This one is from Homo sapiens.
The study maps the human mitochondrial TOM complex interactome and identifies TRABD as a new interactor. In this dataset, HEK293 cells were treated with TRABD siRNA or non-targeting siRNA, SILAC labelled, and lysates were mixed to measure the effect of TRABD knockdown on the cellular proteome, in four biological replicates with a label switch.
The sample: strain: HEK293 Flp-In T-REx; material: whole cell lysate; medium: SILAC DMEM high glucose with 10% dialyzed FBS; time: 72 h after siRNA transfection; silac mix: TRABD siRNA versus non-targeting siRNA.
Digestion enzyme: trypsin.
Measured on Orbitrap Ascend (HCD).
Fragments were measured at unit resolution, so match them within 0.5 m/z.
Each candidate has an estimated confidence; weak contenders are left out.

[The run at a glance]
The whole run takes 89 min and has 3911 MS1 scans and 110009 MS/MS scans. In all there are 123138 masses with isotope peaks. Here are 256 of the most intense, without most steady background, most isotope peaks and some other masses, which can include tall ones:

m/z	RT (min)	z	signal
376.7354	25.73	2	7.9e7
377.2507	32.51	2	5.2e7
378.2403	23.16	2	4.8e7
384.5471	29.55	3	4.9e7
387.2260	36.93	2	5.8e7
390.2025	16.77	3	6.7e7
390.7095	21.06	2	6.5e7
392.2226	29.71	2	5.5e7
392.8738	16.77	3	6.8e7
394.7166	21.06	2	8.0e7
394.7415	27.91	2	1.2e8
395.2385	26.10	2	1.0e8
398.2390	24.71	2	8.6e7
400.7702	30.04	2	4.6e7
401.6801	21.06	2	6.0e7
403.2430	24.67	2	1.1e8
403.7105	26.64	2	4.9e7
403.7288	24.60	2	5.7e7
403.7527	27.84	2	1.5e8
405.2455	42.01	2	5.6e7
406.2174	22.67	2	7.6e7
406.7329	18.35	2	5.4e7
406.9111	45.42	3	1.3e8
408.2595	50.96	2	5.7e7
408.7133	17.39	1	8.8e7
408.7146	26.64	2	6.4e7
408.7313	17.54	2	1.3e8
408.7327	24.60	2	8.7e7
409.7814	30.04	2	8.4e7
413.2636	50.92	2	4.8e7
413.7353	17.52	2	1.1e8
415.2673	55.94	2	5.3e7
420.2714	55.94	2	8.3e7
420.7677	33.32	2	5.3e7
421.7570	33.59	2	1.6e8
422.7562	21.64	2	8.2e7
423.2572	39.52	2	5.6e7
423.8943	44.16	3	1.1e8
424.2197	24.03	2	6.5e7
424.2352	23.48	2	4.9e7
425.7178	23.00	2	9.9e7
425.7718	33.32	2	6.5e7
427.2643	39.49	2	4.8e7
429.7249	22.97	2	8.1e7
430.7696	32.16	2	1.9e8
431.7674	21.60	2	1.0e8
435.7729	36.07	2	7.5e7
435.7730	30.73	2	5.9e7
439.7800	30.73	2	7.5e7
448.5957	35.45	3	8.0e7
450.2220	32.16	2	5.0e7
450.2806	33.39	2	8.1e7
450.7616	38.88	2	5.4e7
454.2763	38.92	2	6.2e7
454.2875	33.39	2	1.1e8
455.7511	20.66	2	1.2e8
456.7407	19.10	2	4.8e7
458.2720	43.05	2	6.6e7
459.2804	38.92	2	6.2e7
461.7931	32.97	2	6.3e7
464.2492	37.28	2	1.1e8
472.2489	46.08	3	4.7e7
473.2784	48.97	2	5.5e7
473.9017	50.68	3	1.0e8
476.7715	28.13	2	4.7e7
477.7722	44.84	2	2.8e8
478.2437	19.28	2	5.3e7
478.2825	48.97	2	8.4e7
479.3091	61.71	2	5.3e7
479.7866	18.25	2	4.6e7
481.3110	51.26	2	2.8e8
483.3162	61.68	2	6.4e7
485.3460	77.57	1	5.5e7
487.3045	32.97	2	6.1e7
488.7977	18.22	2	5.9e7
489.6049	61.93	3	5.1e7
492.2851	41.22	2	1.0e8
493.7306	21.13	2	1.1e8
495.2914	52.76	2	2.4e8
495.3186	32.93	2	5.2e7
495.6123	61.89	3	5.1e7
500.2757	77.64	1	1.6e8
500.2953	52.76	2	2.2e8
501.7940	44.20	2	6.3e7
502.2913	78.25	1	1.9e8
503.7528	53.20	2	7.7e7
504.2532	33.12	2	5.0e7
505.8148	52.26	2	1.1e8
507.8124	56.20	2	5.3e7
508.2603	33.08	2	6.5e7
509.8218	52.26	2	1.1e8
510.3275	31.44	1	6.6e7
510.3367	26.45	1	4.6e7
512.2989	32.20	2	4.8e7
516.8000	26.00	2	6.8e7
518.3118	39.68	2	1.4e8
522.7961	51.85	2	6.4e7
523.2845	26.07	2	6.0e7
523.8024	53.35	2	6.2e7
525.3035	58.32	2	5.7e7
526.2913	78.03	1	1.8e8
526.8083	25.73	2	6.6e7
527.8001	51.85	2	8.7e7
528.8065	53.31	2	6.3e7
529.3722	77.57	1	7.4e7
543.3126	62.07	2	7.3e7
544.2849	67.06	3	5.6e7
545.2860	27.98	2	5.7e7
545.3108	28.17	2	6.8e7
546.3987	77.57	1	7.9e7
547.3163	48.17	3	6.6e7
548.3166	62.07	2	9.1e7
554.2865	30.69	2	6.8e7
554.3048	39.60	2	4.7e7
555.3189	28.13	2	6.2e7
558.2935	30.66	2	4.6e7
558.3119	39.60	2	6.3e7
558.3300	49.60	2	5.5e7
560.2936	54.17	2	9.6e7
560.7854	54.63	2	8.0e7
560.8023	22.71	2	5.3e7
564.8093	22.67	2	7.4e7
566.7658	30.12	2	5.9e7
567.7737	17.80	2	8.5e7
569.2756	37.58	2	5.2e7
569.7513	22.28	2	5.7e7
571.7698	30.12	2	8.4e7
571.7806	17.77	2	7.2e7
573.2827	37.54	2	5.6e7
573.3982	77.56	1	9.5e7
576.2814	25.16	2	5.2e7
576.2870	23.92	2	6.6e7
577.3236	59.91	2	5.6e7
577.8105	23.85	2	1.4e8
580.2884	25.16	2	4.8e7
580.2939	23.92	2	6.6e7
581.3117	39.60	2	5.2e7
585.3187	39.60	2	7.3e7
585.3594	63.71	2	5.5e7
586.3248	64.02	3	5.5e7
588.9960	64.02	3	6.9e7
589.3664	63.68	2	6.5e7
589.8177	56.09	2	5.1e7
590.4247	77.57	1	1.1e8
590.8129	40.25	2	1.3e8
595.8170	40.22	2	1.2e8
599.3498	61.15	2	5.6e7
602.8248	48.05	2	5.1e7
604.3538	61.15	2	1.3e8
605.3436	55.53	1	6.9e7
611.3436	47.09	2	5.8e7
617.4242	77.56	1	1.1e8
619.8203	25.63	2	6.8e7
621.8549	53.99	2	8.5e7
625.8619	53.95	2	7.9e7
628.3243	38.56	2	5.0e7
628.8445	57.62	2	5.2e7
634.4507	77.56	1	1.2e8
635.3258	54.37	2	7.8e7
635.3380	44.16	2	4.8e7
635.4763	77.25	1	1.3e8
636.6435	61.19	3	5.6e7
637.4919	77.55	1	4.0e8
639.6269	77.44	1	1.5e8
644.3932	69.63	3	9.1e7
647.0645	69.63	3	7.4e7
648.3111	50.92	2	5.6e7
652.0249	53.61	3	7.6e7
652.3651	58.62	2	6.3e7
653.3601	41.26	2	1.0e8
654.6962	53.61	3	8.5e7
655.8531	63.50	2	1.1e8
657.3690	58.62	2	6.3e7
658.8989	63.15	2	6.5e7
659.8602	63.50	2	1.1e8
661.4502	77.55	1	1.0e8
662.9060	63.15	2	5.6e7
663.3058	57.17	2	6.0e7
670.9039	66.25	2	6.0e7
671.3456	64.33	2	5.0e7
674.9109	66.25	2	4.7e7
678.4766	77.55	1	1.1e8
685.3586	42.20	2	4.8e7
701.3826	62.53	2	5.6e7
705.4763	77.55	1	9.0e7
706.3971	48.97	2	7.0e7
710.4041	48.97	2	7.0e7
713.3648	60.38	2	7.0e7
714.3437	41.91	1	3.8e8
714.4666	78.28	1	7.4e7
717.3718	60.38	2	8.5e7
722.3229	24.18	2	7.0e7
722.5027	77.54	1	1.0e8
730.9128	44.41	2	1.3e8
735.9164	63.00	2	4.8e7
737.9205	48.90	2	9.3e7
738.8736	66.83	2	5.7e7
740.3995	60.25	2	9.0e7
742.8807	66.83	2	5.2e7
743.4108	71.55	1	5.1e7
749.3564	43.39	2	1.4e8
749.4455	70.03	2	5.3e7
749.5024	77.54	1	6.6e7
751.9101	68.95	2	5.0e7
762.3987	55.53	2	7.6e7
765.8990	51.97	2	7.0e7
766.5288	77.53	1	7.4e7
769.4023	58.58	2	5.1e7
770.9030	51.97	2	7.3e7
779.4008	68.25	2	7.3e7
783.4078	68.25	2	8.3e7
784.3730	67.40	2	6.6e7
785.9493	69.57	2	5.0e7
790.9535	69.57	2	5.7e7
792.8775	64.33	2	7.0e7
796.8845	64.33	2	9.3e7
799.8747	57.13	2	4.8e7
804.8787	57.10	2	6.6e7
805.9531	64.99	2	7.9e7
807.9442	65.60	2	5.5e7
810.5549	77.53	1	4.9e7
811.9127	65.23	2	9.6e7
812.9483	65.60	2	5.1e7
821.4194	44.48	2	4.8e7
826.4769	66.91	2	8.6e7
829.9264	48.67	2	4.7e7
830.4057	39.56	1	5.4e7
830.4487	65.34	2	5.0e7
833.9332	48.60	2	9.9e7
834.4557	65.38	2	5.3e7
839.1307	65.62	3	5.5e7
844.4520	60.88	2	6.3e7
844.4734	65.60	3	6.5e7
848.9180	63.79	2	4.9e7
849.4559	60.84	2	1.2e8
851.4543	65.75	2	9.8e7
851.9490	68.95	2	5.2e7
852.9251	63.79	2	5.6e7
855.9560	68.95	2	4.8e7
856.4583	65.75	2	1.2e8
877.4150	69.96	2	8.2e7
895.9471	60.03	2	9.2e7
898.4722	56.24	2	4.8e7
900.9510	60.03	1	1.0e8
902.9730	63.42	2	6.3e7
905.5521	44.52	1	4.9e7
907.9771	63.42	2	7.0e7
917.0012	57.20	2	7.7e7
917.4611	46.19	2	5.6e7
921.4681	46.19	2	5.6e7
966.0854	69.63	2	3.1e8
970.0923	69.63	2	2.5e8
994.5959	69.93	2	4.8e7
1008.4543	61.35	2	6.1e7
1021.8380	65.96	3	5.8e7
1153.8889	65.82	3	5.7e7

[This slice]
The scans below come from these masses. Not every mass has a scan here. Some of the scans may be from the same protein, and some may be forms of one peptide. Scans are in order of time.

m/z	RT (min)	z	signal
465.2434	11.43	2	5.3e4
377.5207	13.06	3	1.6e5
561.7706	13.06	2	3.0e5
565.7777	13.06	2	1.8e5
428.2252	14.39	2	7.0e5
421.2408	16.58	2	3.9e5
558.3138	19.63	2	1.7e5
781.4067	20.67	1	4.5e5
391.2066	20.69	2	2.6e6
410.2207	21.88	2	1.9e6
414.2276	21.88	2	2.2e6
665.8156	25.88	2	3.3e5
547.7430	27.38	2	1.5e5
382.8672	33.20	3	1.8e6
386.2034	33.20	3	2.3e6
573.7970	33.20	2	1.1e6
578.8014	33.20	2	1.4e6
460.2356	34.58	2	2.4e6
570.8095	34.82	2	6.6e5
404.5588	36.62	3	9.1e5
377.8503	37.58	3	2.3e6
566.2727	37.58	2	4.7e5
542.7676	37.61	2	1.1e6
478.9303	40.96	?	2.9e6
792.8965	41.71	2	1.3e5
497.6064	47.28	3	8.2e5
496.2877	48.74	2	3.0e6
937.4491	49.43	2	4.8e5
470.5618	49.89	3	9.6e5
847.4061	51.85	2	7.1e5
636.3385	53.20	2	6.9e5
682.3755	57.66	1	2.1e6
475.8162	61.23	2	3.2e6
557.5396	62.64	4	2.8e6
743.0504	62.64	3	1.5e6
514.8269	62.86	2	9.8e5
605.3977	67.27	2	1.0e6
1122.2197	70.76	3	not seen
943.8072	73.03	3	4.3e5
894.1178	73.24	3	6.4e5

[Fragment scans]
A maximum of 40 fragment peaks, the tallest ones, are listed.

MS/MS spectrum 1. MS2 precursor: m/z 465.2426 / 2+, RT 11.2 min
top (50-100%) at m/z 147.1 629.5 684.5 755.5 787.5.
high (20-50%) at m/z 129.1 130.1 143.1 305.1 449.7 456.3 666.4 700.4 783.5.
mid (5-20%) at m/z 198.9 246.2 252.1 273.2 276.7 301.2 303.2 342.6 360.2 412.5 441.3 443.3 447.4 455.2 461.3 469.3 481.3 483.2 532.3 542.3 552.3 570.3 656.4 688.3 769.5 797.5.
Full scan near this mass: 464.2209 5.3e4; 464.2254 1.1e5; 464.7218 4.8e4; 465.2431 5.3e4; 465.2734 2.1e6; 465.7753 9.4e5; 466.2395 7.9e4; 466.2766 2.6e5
Annotation:
- y(2), 246.2
- y(3), 303.2
- y(5), 461.3
- y(7), 629.5
- y(8), 700.4
- y(9), 787.5
- b(2), 143.1
- b(4), 301.2
- b(6), 469.3
- b(9), 684.5
- b(10), 755.5
- y(5)-H2O, 443.3
- b(9)-H2O, 666.4
- a(4), 273.2
- a(6), 441.3
- a(9), 656.4
- prec-H2O^2, 456.3
Best match: AASAAPASGAR
ID confidence: very high, 98%

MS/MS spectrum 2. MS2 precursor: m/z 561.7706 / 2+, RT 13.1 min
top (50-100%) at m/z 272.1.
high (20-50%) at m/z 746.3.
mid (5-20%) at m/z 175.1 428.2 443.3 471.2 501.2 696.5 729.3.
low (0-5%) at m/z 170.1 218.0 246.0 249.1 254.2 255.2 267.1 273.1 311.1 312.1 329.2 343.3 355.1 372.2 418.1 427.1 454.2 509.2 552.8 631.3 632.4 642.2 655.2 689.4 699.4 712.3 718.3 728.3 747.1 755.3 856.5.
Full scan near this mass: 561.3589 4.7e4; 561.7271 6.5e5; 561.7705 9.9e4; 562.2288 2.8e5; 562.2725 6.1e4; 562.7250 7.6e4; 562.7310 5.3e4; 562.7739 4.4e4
Annotation:
- y(3), 343.3
- y(4), 471.2
- y(7), 696.5
- b(2), 267.1
- b(3), 427.1
- y(4)-NH3, 454.2
- b(2)-H2O, 249.1
Best match: EHC[Carbamidomethyl]PAGQPVK
ID confidence: high, 90%

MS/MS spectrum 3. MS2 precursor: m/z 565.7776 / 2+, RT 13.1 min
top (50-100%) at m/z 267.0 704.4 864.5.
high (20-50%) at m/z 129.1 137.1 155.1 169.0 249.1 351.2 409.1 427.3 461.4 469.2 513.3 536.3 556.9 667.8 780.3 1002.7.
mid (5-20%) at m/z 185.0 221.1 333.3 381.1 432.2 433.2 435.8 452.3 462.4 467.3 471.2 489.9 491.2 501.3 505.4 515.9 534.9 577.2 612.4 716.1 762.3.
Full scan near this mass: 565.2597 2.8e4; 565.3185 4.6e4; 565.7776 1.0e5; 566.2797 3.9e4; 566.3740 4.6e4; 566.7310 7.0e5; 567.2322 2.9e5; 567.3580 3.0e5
Compared with scan 2, this peptide measures about 8.01 Da heavier. Shared peaks include that scan's b(2) and b(3). Moved by the same mass: scan 2's y(3) to 351.2, y(7) to 704.4.
Annotation:
- y(1), 155.1
- y(3), 351.2
- y(5), 536.3
- y(7), 704.4
- y(8), 864.5
- y(9)^2, 501.3
- b(2), 267.0
- b(3), 427.3
- b(7), 780.3
- y(1)-H2O, 137.1
- y(3)-H2O, 333.3
- y(4)-H2O, 461.4
- b(2)-H2O, 249.1
- b(3)-H2O, 409.1
- b(5)-H2O, 577.2
- b(7)-H2O, 762.3
- prec-H2O^2, 556.9
Best match: EHC[Carbamidomethyl]PAGQPVK[Label:13C(6)15N(2)]
ID confidence: very high, 99%

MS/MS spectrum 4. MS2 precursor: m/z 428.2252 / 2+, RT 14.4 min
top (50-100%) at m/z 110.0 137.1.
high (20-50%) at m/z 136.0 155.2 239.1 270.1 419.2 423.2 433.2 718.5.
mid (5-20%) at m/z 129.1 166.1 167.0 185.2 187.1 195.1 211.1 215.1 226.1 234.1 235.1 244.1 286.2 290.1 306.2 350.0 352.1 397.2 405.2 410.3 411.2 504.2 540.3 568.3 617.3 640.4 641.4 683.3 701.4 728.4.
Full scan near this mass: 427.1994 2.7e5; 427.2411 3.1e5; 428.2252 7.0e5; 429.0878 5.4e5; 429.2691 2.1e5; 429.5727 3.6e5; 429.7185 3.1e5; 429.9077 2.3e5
Annotation:
- y(1), 155.2
- y(2), 270.1
- y(3), 433.2
- y(4), 504.2
- y(5), 617.3
- y(6), 718.5
- b(2), 239.1
- b(3), 352.1
- b(4), 423.2
- y(1)-H2O, 137.1
- b(4)-H2O, 405.2
- b(5)-H2O, 568.3
- b(6)-H2O, 683.3
- a(2), 211.1
- b(6) or y(6)-NH3, 701.4
- prec-H2O^2, 419.2
- immonium Y, 136.0
Best match: HTLAYDK[Label:13C(6)15N(2)]
ID confidence: very high, 99%

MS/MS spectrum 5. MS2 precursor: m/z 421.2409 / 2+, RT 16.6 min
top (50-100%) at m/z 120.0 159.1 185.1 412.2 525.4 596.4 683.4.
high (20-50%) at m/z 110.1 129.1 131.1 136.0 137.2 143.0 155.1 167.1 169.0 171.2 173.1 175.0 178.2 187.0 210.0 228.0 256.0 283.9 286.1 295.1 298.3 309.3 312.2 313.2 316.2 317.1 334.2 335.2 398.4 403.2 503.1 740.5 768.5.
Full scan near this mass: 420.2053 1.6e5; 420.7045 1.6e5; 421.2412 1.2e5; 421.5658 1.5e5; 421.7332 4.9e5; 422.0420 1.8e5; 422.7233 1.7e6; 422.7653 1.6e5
Annotation:
- y(1), 185.1
- y(2), 313.2
- y(4), 525.4
- y(5), 596.4
- y(6), 683.4
- y(7), 740.5
- b(2), 159.1
- y(1)-H2O, 167.1
- a(2), 131.1
Best match: TGSALVQR[Label:13C(6)15N(4)]
ID confidence: very high, 99%

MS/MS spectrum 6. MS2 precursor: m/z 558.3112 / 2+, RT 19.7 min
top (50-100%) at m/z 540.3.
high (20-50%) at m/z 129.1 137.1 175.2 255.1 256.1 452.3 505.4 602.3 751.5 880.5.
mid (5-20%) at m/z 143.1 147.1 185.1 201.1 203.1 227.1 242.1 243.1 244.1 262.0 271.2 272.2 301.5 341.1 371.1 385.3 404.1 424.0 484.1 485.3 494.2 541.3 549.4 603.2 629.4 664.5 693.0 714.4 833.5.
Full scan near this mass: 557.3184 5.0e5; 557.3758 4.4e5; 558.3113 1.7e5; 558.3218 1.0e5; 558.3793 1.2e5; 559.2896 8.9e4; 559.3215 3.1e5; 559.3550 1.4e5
Annotation:
- y(1), 185.1
- y(2), 256.1
- y(4), 452.3
- y(7), 751.5
- y(8), 880.5
- b(6), 664.5
Best match: K[Label:13C(6)15N(2)]VEPSDPVAR[Label:13C(6)15N(4)]
ID confidence: very high, 99%

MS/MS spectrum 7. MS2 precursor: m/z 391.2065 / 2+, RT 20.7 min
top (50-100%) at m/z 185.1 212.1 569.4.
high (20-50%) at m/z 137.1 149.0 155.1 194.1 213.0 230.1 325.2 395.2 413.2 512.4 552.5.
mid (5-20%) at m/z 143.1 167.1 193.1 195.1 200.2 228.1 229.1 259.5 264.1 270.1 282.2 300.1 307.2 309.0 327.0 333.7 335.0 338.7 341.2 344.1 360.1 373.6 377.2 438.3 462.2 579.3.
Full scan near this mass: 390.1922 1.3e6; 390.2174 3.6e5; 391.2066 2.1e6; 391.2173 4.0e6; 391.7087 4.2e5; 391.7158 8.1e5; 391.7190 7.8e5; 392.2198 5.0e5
Annotation:
- y(2), 300.1
- y(3), 413.2
- y(4), 512.4
- y(5), 569.4
- y(6)^2, 333.7
- b(3), 270.1
- y(1)-H2O, 167.1
- y(2)-H2O, 282.2
- y(3)-H2O, 395.2
- b(6)-H2O, 579.3
- y(1) or a(2), 185.1
Best match: DPGVLDR[Label:13C(6)15N(4)]
ID confidence: very high, 99%

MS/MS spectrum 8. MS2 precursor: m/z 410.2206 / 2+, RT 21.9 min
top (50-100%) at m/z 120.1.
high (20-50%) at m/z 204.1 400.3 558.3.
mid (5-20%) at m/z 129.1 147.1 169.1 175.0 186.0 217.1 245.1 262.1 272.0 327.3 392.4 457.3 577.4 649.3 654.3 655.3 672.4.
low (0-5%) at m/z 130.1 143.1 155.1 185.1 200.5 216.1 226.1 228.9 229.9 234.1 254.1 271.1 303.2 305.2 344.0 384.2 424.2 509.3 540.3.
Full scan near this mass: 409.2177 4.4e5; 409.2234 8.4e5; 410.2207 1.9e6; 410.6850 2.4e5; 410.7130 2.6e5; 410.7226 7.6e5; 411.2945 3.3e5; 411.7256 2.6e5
Annotation:
- y(1), 147.1
- y(2), 204.1
- y(3), 303.2
- y(4), 400.3
- y(5), 457.3
- y(6), 558.3
- y(7), 672.4
- b(2), 262.1
- y(1)-H2O, 129.1
- y(2)-H2O, 186.0
- y(6)-H2O, 540.3
- y(7)-H2O, 654.3
- b(2)-NH3, 245.1
- a(2), 234.1
- b(7)-H2O or y(7)-NH3, 655.3
Best match: FNTGPVGK
ID confidence: very high, 99%

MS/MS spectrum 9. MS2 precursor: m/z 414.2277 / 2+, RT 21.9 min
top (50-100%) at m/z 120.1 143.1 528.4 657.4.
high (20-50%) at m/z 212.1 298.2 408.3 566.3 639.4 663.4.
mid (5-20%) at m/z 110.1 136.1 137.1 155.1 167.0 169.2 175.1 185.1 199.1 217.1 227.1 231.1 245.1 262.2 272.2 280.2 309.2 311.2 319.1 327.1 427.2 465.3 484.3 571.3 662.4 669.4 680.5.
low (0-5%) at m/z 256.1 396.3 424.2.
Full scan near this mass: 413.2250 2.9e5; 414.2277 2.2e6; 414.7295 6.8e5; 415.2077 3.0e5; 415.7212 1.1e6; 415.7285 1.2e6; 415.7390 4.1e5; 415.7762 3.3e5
Compared with scan 8, this peptide measures about 8.01 Da heavier. The peaks in common include that scan's b(2). Moved by the same mass: scan 8's y(1) to 155.1, y(2) to 212.1, y(3) to 311.2, y(4) to 408.3, y(5) to 465.3.
Annotation:
- y(1), 155.1
- y(2), 212.1
- y(3), 311.2
- y(4), 408.3
- y(5), 465.3
- y(6), 566.3
- y(7), 680.5
- b(2), 262.2
- y(1)-H2O, 137.1
- y(7)-H2O, 662.4
- y(7)-NH3, 663.4
- b(2)-NH3, 245.1
Best match: FNTGPVGK[Label:13C(6)15N(2)]
ID confidence: very high, 99%

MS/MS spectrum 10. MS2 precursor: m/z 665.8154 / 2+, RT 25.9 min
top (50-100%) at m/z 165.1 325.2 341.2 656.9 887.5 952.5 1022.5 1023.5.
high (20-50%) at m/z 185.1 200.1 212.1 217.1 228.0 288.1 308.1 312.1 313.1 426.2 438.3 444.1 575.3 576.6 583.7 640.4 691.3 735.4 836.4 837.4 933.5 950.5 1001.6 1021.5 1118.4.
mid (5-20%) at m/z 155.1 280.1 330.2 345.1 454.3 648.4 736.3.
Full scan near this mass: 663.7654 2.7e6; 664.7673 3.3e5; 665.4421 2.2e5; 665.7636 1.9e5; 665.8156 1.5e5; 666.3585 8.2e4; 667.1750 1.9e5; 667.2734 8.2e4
Annotation:
- y(1), 185.1
- y(5), 691.3
- y(7), 887.5
- y(8), 1001.6
- b(2), 330.2
- b(5), 640.4
- b(2)-NH3, 313.1
- b(3)-H2O, 426.2
- b(3) or y(7)^2, 444.1
- prec-H2O^2, 656.9
Best match: YR[Label:13C(6)15N(4)]NPVSQC[Carbamidomethyl]MR[Label:13C(6)15N(4)]
ID confidence: moderate, 65%
Alternatives: another sequence or form (very low, 35%)

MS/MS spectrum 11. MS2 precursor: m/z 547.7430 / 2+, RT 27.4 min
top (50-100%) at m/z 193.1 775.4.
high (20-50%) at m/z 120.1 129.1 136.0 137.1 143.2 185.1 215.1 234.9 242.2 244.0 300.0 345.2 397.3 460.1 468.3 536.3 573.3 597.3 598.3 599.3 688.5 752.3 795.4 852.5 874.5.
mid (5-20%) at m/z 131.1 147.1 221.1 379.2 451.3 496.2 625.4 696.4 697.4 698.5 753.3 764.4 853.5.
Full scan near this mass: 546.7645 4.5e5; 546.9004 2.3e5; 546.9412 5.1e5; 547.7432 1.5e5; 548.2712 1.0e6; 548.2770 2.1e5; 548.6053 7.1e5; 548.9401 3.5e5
Annotation:
- y(1), 185.1
- y(2), 345.2
- y(3), 460.1
- y(4), 573.3
- y(6), 775.4
- y(7), 874.5
- b(2), 221.1
- a(2), 193.1
- a(4) or y(6)-H2O^2, 379.2
- immonium Y, 136.0
Best match: GYVSDIDC[Carbamidomethyl]R[Label:13C(6)15N(4)]
ID confidence: very high, 99%

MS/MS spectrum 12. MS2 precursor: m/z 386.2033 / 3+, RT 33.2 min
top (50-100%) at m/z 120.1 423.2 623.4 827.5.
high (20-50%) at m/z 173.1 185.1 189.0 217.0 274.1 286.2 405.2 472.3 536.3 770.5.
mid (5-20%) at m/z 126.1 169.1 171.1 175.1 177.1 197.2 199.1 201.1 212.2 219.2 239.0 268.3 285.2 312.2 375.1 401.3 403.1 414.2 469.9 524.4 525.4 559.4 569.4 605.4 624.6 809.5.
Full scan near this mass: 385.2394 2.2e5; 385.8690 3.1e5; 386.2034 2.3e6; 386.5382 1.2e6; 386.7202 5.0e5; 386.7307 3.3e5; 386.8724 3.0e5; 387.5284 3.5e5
Annotation:
- y(1), 185.1
- y(2), 286.2
- y(3), 423.2
- y(3)^2, 212.2
- y(4), 536.3
- y(5), 623.4
- y(6), 770.5
- y(7), 827.5
- y(7)^2, 414.2
- b(2), 201.1
- y(5)-H2O, 605.4
- y(8)-H2O^2, 469.9
- a(2), 173.1
- y(5)^2 or b(3)-H2O, 312.2
- y(3)-H2O or y(7)-H2O^2, 405.2
- immonium F, 120.1
- y(5) isotope, 624.6
Best match: LSEGFSIHTR[Label:13C(6)15N(4)]
ID confidence: very high, 99%

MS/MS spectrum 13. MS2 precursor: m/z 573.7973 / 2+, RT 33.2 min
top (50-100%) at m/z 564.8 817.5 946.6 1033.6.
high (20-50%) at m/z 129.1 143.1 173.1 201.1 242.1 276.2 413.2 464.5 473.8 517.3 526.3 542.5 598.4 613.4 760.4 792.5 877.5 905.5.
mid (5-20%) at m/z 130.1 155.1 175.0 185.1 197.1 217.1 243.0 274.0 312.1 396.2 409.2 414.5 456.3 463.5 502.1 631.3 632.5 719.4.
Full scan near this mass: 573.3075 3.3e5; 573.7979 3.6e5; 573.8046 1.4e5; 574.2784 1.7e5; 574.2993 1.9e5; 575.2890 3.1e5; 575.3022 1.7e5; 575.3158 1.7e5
Compared with scan 12, the neutral mass is about 10.01 Da lighter. The peaks in common include scan 12's b(2). Shifted by that mass: scan 12's y(1) to 175.0, y(2) to 276.2, y(3) to 413.2, y(4) to 526.3, y(5) to 613.4.
Annotation:
- y(1), 175.0
- y(2), 276.2
- y(3), 413.2
- y(4), 526.3
- y(5), 613.4
- y(6), 760.4
- y(7), 817.5
- y(7)^2, 409.2
- y(8), 946.6
- y(8)^2, 473.8
- y(9), 1033.6
- y(9)^2, 517.3
- b(2), 201.1
- y(3)-NH3, 396.2
- b(3)-H2O, 312.1
- a(2), 173.1
- prec-H2O^2, 564.8
Best match: LSEGFSIHTR
ID confidence: very high, 99%

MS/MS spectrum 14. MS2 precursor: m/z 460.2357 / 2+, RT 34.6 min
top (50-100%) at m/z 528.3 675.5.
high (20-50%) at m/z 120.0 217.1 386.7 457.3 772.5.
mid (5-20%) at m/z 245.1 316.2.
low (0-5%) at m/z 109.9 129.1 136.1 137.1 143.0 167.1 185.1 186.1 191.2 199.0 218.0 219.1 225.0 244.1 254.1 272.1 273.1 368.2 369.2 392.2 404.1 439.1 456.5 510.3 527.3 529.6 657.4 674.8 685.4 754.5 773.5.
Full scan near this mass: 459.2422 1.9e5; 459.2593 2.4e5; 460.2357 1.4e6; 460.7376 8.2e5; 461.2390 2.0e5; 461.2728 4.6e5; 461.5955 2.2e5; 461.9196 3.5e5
Annotation:
- y(1), 185.1
- y(2), 272.1
- y(4), 457.3
- y(5), 528.3
- y(6), 675.5
- y(7), 772.5
- y(7)^2, 386.7
- b(2), 245.1
- y(5)-H2O, 510.3
- y(6)-H2O, 657.4
- a(2), 217.1
- y(7) isotope, 773.5
Best match: FPFAANSR[Label:13C(6)15N(4)]
ID confidence: very high, 99%

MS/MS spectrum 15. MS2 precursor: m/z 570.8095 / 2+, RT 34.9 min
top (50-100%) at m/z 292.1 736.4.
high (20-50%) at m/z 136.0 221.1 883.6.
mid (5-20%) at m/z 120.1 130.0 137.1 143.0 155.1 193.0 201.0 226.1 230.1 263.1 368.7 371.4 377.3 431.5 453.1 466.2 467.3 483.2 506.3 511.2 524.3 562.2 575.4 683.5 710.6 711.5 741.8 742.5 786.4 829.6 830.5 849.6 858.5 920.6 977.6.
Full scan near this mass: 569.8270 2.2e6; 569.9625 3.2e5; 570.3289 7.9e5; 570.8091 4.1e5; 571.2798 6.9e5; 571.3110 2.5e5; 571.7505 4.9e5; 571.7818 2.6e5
Annotation:
- y(1), 155.1
- y(2), 226.1
- y(5), 524.3
- y(7), 736.4
- y(7)^2, 368.7
- y(8), 849.6
- y(9), 920.6
- y(10), 977.6
- b(2), 221.1
- b(3), 292.1
- y(5)-H2O, 506.3
- a(2), 193.0
- a(4), 377.3
Best match: YGALPDQGIAK[Label:13C(6)15N(2)]
ID confidence: very high, 99%

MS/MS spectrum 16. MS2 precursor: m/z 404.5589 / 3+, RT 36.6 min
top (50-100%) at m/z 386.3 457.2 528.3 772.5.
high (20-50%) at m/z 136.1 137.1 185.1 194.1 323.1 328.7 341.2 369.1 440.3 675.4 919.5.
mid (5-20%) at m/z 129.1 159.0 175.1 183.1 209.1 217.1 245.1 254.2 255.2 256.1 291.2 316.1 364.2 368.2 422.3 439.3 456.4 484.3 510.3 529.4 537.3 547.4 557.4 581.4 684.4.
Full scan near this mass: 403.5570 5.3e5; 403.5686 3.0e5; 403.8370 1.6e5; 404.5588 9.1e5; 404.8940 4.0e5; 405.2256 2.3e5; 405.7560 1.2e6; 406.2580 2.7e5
Relative to scan 14, this peptide measures about 292.20 Da heavier. The peaks in common include scan 14's y(1), y(4), y(6) and y(7). Shifted by that mass: scan 14's b(2) to 537.3 (b(5) here).
Annotation:
- y(1), 185.1
- y(3), 386.3
- y(4), 457.2
- y(6), 675.4
- y(7), 772.5
- y(8), 919.5
- b(4), 440.3
- b(5), 537.3
- b(6), 684.4
- y(2)-H2O, 254.2
- y(3)-H2O, 368.2
- y(4)-H2O, 439.3
- y(5)-H2O, 510.3
- b(4)-H2O, 422.3
- a(2), 129.1
- y(5) or y(9)^2, 528.3
Best match: VGK[Label:13C(6)15N(2)]FPFAANSR[Label:13C(6)15N(4)]
ID confidence: very high, 99%

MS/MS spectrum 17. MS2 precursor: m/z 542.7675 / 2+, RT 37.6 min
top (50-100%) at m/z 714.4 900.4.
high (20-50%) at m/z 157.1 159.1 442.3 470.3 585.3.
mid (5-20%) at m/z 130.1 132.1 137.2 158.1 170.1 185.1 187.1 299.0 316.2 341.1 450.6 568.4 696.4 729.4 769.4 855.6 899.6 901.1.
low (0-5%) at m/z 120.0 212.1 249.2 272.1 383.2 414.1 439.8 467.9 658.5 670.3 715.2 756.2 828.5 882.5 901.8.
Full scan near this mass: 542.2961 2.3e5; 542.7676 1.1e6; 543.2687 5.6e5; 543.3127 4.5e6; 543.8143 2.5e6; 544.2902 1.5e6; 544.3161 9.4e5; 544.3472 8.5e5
Annotation:
- y(3), 341.1
- y(4), 470.3
- y(5), 585.3
- y(6), 714.4
- y(7), 900.4
- y(5)-NH3, 568.4
- y(6)-H2O, 696.4
- a(2), 157.1
- y(1) or b(2), 185.1
- immonium W, 159.1
- y(6) isotope, 715.2
Best match: ALWEDEGVR[Label:13C(6)15N(4)]
ID confidence: very high, 99%

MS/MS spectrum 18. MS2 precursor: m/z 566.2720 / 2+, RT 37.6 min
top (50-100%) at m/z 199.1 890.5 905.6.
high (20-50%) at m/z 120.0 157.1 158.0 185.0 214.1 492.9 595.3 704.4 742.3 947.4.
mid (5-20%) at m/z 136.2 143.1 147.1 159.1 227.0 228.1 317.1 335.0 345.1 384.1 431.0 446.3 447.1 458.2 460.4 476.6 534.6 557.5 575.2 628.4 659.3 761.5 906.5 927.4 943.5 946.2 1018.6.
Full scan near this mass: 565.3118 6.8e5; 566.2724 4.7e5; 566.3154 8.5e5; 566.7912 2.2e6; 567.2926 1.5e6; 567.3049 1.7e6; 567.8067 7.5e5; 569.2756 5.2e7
Annotation:
- y(1), 185.0
- y(2), 345.1
- y(3), 458.2
- y(4), 595.3
- y(5), 742.3
- y(7), 927.4
- y(8)^2, 492.9
- b(8), 947.4
- prec-H2O^2, 557.5
Best match: FGNAFHLC[Carbamidomethyl]R[Label:13C(6)15N(4)]
ID confidence: very high, 99%

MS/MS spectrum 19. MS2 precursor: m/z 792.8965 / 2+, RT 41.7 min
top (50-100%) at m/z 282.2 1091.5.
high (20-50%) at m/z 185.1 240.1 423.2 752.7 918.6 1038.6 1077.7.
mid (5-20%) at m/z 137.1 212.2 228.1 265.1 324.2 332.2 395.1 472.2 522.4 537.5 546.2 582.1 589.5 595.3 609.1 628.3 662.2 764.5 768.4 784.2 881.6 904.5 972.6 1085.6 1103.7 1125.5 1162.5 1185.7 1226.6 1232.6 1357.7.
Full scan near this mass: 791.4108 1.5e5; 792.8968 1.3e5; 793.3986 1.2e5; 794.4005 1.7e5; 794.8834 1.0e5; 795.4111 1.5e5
Annotation:
- y(1), 185.1
- y(2), 282.2
- y(7), 768.4
- y(8), 881.6
- y(10), 1077.7
- b(9), 904.5
- b(3)-H2O, 332.2
- a(2) or y(2)-NH3, 265.1
- prec-H2O^2, 784.2
Best match: EYGASPVLSQGVDPR[Label:13C(6)15N(4)]
ID confidence: high, 90%

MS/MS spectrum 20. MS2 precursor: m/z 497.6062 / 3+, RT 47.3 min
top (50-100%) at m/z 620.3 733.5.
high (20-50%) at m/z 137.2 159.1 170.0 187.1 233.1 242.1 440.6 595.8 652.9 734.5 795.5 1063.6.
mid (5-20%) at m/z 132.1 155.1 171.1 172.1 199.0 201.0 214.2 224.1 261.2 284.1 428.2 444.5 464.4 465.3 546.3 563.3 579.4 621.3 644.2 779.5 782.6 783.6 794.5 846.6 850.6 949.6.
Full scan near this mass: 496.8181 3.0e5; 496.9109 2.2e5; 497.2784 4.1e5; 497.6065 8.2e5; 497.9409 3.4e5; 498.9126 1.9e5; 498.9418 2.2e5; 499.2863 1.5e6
Annotation:
- y(1), 155.1
- y(2), 242.1
- y(4), 428.2
- y(10)^2, 546.3
- y(11)^2, 595.8
- y(12)^2, 652.9
- b(9), 1063.6
- y(1)-H2O, 137.2
- y(2)-H2O, 224.1
- b(2)-NH3, 284.1
- immonium W, 159.1
Best match: WNVSR[Label:13C(6)15N(4)]PSLLADSK[Label:13C(6)15N(2)]
ID confidence: very high, 99%

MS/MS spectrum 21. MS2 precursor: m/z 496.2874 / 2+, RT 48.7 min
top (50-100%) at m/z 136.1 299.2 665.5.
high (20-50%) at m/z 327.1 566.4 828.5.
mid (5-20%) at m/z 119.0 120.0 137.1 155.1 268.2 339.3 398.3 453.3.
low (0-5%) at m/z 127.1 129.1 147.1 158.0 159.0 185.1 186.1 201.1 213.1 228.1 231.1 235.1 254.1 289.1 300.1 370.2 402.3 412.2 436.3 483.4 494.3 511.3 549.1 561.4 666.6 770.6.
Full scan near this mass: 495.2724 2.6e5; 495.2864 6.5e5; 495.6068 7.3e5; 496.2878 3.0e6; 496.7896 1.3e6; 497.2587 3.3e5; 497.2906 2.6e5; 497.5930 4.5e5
Annotation:
- y(1), 155.1
- y(2), 268.2
- y(3), 339.3
- y(4), 453.3
- y(5), 566.4
- y(6), 665.5
- y(7), 828.5
- b(2), 327.1
- y(4)-NH3, 436.3
- a(2), 299.2
- a(3), 398.3
- a(4), 511.3
- y(6) isotope, 666.6
Best match: YYVLNALK[Label:13C(6)15N(2)]
ID confidence: very high, 99%

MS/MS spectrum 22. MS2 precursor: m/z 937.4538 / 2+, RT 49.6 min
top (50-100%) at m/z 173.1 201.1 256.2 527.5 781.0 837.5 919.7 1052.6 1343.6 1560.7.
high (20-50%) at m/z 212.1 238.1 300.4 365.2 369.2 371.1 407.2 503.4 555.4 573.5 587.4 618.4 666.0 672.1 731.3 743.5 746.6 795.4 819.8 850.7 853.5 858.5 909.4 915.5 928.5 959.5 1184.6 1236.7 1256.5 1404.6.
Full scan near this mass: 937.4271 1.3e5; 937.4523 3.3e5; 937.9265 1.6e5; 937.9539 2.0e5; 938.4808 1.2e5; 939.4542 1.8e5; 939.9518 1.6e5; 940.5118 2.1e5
Annotation:
- y(2), 256.2
- y(3), 369.2
- y(6), 743.5
- y(7), 858.5
- y(8), 915.5
- y(9), 1052.6
- y(11), 1256.5
- y(12), 1343.6
- y(12)^2, 672.1
- y(14), 1560.7
- y(14)^2, 781.0
- y(15)^2, 837.5
- b(2), 201.1
- b(4), 371.1
- b(6), 618.4
- b(9), 959.5
- b(13), 1404.6
- y(2)-H2O, 238.1
- a(2), 173.1
- a(5), 503.4
- prec-H2O^2, 928.5
Best match: TVIGC[Carbamidomethyl]SGFHGDC[Carbamidomethyl]LTLTK[Label:13C(6)15N(2)]
ID confidence: very high, 99%

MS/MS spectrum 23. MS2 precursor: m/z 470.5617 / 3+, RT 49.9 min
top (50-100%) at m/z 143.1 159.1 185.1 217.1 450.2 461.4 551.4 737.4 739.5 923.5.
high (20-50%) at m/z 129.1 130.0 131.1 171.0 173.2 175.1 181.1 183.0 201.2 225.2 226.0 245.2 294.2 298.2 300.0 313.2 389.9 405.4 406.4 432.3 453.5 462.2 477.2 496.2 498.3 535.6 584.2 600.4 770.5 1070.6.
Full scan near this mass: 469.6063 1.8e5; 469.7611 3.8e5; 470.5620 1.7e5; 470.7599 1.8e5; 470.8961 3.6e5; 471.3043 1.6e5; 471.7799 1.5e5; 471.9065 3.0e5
Annotation:
- y(1), 185.1
- y(2), 313.2
- y(3), 450.2
- y(4), 551.4
- y(5), 737.4
- y(6), 923.5
- y(7), 1070.6
- y(7)^2, 535.6
- y(8)^2, 584.2
- y(8)^3, 389.9
- y(3)-H2O, 432.3
- immonium W, 159.1
Best match: QNPFWWTHQR[Label:13C(6)15N(4)]
ID confidence: very high, 99%

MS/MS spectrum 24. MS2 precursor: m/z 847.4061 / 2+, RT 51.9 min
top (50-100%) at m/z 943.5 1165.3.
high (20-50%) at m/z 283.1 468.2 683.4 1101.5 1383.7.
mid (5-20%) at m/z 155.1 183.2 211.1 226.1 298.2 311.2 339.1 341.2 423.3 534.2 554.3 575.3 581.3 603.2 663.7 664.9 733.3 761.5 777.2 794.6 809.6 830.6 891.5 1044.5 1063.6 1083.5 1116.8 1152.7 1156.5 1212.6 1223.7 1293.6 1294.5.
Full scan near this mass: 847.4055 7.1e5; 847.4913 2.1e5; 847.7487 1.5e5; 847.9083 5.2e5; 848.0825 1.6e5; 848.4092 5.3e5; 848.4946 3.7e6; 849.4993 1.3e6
Annotation:
- y(1), 155.1
- y(2), 341.2
- y(5), 554.3
- y(6), 683.4
- y(8), 943.5
- y(9), 1044.5
- y(10), 1101.5
- y(12)^2, 663.7
- y(13), 1383.7
- b(2), 311.2
- y(3)-NH3, 423.3
- y(10)-H2O, 1083.5
- y(11)-NH3, 1212.6
- b(5)-H2O, 575.3
- b(7)-H2O, 733.3
- b(8)-H2O, 830.6
- a(2), 283.1
Best match: FYGPQGTPYEGGVWK[Label:13C(6)15N(2)]
ID confidence: very high, 99%

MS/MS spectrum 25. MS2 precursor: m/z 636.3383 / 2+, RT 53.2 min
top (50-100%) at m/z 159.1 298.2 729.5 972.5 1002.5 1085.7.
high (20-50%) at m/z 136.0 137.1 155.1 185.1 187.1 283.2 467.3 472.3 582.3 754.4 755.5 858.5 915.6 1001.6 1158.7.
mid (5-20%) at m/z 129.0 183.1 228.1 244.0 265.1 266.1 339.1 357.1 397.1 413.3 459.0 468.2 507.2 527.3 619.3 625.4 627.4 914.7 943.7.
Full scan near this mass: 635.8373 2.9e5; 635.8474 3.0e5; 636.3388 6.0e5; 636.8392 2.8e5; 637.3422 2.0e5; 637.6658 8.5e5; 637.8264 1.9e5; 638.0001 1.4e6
Annotation:
- y(1), 155.1
- y(2), 283.2
- y(4), 467.3
- y(5), 582.3
- y(6), 729.5
- y(7), 858.5
- y(8), 972.5
- y(9), 1085.7
- b(2), 187.1
- y(1)-H2O, 137.1
- y(2)-H2O, 265.1
- b(4)-NH3, 397.1
- a(2), 159.1
- prec-H2O^2, 627.4
Best match: SVLNEFDAIQK[Label:13C(6)15N(2)]
ID confidence: very high, 99%

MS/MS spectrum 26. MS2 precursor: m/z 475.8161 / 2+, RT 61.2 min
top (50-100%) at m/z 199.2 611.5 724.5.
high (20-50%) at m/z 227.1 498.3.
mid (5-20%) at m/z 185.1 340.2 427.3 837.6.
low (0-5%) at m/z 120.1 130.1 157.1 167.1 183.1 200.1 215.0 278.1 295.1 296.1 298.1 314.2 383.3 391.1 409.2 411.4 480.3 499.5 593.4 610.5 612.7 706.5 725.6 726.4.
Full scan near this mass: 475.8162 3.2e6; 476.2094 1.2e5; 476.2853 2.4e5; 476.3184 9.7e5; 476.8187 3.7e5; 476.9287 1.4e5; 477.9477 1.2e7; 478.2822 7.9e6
Annotation:
- y(1), 185.1
- y(2), 314.2
- y(3), 427.3
- y(4), 498.3
- y(5), 611.5
- y(6), 724.5
- y(7), 837.6
- b(2), 227.1
- b(3), 340.2
- y(1)-H2O, 167.1
- y(2)-H2O, 296.1
- y(3)-H2O, 409.2
- y(4)-H2O, 480.3
- y(5)-H2O, 593.4
- y(6)-H2O, 706.5
- a(2), 199.2
- y(4) isotope, 499.5
- y(5) isotope, 612.7
- y(6) isotope, 725.6
Best match: LLILALER[Label:13C(6)15N(4)]
ID confidence: very high, 99%

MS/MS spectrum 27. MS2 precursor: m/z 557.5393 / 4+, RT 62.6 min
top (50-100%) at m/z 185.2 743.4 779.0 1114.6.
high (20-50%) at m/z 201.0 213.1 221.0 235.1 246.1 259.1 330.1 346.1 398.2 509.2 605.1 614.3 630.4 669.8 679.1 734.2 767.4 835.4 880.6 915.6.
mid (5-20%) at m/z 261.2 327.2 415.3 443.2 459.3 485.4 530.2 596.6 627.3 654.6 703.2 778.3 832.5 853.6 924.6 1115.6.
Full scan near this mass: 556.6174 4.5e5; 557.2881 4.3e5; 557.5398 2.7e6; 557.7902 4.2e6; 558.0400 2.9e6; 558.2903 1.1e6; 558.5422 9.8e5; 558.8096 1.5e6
Annotation:
- y(5), 630.4
- y(6), 767.4
- y(7), 880.6
- y(9), 1114.6
- y(10)^2, 614.3
- y(11)^2, 679.1
- y(12)^2, 743.4
- y(13)^2, 779.0
- y(15)^2, 915.6
- b(2), 213.1
- b(3), 327.2
- b(4), 398.2
- a(2), 185.2
- y(14)^2 or b(15)^2, 835.4
- y(9) isotope, 1115.6
Best match: LVNAC[Carbamidomethyl]LAEELPHIHAFEQK[Label:13C(6)15N(2)]
ID confidence: very high, 99%

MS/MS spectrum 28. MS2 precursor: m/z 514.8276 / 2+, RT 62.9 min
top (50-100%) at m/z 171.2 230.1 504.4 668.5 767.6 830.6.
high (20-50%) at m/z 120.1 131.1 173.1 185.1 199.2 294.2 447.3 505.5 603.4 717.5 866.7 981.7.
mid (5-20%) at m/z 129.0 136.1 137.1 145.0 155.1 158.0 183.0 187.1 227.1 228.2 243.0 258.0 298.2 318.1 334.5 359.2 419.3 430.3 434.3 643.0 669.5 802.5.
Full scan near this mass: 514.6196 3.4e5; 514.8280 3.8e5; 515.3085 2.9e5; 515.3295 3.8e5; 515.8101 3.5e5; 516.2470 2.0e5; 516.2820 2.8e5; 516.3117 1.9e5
Annotation:
- y(4), 504.4
- y(5), 603.4
- y(6), 717.5
- y(6)^2, 359.2
- y(7), 830.6
- b(2), 199.2
- a(2), 171.2
- y(2) or b(3)-H2O, 294.2
- immonium F, 120.1
- y(4) isotope, 505.5
Best match: VVINVPIFK
ID confidence: very high, 99%

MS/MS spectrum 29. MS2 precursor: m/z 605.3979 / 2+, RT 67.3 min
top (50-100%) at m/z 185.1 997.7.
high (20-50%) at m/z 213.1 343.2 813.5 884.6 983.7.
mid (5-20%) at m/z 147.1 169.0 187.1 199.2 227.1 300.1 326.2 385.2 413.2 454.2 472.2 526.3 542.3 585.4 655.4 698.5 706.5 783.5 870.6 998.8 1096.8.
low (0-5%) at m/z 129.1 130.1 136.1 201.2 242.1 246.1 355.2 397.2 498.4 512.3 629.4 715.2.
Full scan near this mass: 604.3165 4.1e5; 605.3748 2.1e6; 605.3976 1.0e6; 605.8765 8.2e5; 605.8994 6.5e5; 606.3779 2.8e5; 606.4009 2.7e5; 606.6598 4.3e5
Annotation:
- y(2), 242.1
- y(3), 355.2
- y(7), 783.5
- y(8), 870.6
- y(9), 983.7
- y(10), 1096.8
- b(2), 227.1
- a(2), 199.2
Best match: LLLSTLTLLSK[Label:13C(6)15N(2)]
ID confidence: high, 85%
Alternatives: another sequence or form (very low, 15%)

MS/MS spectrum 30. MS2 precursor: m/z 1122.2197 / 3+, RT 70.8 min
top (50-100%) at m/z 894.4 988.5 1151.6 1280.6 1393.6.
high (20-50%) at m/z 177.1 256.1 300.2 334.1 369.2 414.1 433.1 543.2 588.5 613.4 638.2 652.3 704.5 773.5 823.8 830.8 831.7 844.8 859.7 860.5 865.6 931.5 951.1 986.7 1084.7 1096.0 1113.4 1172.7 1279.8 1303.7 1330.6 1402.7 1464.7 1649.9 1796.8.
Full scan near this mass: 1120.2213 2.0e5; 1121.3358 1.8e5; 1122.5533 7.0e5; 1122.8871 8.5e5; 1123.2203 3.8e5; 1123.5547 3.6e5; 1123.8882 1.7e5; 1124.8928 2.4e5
Annotation:
- y(2), 256.1
- y(3), 369.2
- y(5), 613.4
- y(6), 773.5
- y(8), 931.5
- y(9), 988.5
- y(10), 1151.6
- y(11), 1280.6
- y(12), 1393.6
- y(13), 1464.7
- b(7), 704.5
- b(13), 1172.7
- b(14), 1303.7
- b(14)^2, 652.3
- b(15), 1402.7
- b(17)^2, 823.8
- b(19)^2, 894.4
- b(20)^2, 951.1
- y(7) or y(16)^2, 860.5
- b(11) or b(21)^2, 986.7
Best match: VLGAHILGPGAGEMVNEAALALEYGASC[Carbamidomethyl]EDIAR[Label:13C(6)15N(4)]
ID confidence: very high, 99%

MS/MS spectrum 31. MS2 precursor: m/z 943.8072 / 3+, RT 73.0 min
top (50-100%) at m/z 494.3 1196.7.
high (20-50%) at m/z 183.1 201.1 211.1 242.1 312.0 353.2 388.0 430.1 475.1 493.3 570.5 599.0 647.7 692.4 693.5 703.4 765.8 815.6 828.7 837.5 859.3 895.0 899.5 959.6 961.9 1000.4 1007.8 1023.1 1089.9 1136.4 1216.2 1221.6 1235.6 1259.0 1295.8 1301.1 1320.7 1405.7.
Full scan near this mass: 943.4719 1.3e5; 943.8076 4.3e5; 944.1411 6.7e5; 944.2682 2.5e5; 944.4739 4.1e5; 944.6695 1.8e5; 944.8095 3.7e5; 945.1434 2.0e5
Annotation:
- y(4), 494.3
- y(7), 837.5
- y(8), 1000.4
- y(10), 1196.7
- y(10)^2, 599.0
- y(11), 1295.8
- y(20)^2, 1216.2
- y(22)^2, 1301.1
- b(2)-H2O, 211.1
- a(2), 201.1
Best match: EVGIEFMDLYSHLVPVYDVEPLEK[Label:13C(6)15N(2)]
ID confidence: high, 90%

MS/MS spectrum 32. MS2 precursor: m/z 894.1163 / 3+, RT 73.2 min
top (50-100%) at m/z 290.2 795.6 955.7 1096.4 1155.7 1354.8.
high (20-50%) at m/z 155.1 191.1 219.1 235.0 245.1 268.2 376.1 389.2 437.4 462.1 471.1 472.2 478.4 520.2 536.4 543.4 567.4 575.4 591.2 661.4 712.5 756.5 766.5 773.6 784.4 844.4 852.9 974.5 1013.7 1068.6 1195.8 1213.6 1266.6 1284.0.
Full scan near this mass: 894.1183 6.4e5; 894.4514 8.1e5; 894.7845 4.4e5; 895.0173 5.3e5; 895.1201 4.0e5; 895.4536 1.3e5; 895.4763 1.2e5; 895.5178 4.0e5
Annotation:
- y(1), 155.1
- y(2), 268.2
- y(7), 795.6
- y(8), 955.7
- y(8)^2, 478.4
- y(9), 1068.6
- y(10), 1155.7
- y(11), 1284.0
- y(12), 1354.8
- b(2), 219.1
- b(3), 290.2
- b(4), 437.4
- b(5), 536.4
- b(7), 784.4
- b(11), 1213.6
- b(7)-H2O, 766.5
- a(2), 191.1
Best match: AFAFVTFADDQIAQSLC[Carbamidomethyl]GEDLIIK[Label:13C(6)15N(2)]
ID confidence: very high, 99%

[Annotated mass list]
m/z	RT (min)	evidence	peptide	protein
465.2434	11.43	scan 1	AASAAPASGAR	GNAS
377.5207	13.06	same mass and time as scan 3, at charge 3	EHC[Carbamidomethyl]PAGQPVK[Label:13C(6)15N(2)]	PRPF8
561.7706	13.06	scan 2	EHC[Carbamidomethyl]PAGQPVK	PRPF8
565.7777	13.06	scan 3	EHC[Carbamidomethyl]PAGQPVK[Label:13C(6)15N(2)]	PRPF8
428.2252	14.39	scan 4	HTLAYDK[Label:13C(6)15N(2)]	PRPF8
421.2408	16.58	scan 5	TGSALVQR[Label:13C(6)15N(4)]	PML
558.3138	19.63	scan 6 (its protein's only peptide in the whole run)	K[Label:13C(6)15N(2)]VEPSDPVAR[Label:13C(6)15N(4)]	TTF2 (rests on one peptide)
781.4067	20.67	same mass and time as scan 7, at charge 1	DPGVLDR[Label:13C(6)15N(4)]	S100A11
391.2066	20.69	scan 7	DPGVLDR[Label:13C(6)15N(4)]	S100A11
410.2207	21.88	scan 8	FNTGPVGK	PRPF8
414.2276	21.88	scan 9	FNTGPVGK[Label:13C(6)15N(2)]	PRPF8
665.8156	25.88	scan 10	YR[Label:13C(6)15N(4)]NPVSQC[Carbamidomethyl]MR[Label:13C(6)15N(4)] (uncertain)	TARDBP, if the peptide is right
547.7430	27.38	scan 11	GYVSDIDC[Carbamidomethyl]R[Label:13C(6)15N(4)]	GCLC
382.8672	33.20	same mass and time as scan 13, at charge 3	LSEGFSIHTR	PSMB1
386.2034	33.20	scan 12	LSEGFSIHTR[Label:13C(6)15N(4)]	PSMB1
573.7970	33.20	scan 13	LSEGFSIHTR	PSMB1
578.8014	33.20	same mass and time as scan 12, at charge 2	LSEGFSIHTR[Label:13C(6)15N(4)]	PSMB1
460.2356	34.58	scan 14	FPFAANSR[Label:13C(6)15N(4)]	DLD
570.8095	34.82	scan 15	YGALPDQGIAK[Label:13C(6)15N(2)]	IGBP1
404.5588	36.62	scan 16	VGK[Label:13C(6)15N(2)]FPFAANSR[Label:13C(6)15N(4)]	DLD
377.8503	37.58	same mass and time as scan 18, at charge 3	FGNAFHLC[Carbamidomethyl]R[Label:13C(6)15N(4)]	PRPF8
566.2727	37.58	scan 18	FGNAFHLC[Carbamidomethyl]R[Label:13C(6)15N(4)]	PRPF8
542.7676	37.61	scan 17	ALWEDEGVR[Label:13C(6)15N(4)]	GNAS
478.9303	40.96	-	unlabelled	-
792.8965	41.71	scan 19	EYGASPVLSQGVDPR[Label:13C(6)15N(4)]	ESPL1
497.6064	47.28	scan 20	WNVSR[Label:13C(6)15N(4)]PSLLADSK[Label:13C(6)15N(2)]	PRPF8
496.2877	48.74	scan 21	YYVLNALK[Label:13C(6)15N(2)]	PRPF8
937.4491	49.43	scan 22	TVIGC[Carbamidomethyl]SGFHGDC[Carbamidomethyl]LTLTK[Label:13C(6)15N(2)]	PSMB1
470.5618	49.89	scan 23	QNPFWWTHQR[Label:13C(6)15N(4)]	PRPF8
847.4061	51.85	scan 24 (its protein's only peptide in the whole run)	FYGPQGTPYEGGVWK[Label:13C(6)15N(2)]	UBE2H (rests on one peptide)
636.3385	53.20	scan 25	SVLNEFDAIQK[Label:13C(6)15N(2)]	ESPL1
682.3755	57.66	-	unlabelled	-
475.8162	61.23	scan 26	LLILALER[Label:13C(6)15N(4)]	PRPF8
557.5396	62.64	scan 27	LVNAC[Carbamidomethyl]LAEELPHIHAFEQK[Label:13C(6)15N(2)]	BOLA2
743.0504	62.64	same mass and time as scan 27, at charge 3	LVNAC[Carbamidomethyl]LAEELPHIHAFEQK[Label:13C(6)15N(2)]	BOLA2
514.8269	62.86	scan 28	VVINVPIFK	GCLC
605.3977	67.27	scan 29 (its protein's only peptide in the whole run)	LLLSTLTLLSK[Label:13C(6)15N(2)]	GNPNAT1 (rests on one peptide)
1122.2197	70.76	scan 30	VLGAHILGPGAGEMVNEAALALEYGASC[Carbamidomethyl]EDIAR[Label:13C(6)15N(4)]	DLD
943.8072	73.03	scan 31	EVGIEFMDLYSHLVPVYDVEPLEK[Label:13C(6)15N(2)]	PRPF8
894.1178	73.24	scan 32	AFAFVTFADDQIAQSLC[Carbamidomethyl]GEDLIIK[Label:13C(6)15N(2)]	TARDBP

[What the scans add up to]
- Scans 1 and 17: 2 peptides of Guanine nucleotide-binding protein G(s) subunit alpha isoforms XLas (GNAS, Q5JWF2). These scans cover residues 513-523 and 795-803 of its 1037 residues.
- Scans 2, 3, 4, 8, 9, 18, 20, 21, 23, 26 and 31: 9 peptides of Pre-mRNA-processing-splicing factor 8 (PRPF8, Q6P2Q9). These scans cover residues 433-442, 453-460, 540-548, 616-623, 838-845, 893-916, 1428-1434, 1450-1459 and 1637-1649 of its 2335 residues.
- Scans 11 and 28: 2 peptides of Glutamate--cysteine ligase catalytic subunit (GCLC, P48506). These scans cover residues 201-209 and 288-296 of its 637 residues.
- Scans 12, 13 and 22: 2 peptides of Proteasome subunit beta type-1 (PSMB1, P20618). These scans cover residues 57-66 and 78-94 of its 241 residues.
- Scans 14, 16 and 30: 3 peptides of Dihydrolipoyl dehydrogenase, mitochondrial (DLD, P09622). These scans cover residues 418-428 and 450-482 of its 509 residues.
- Scans 19 and 25: 2 peptides of Separin (ESPL1, Q14674). These scans cover residues 1752-1762 and 1932-1946 of its 2120 residues.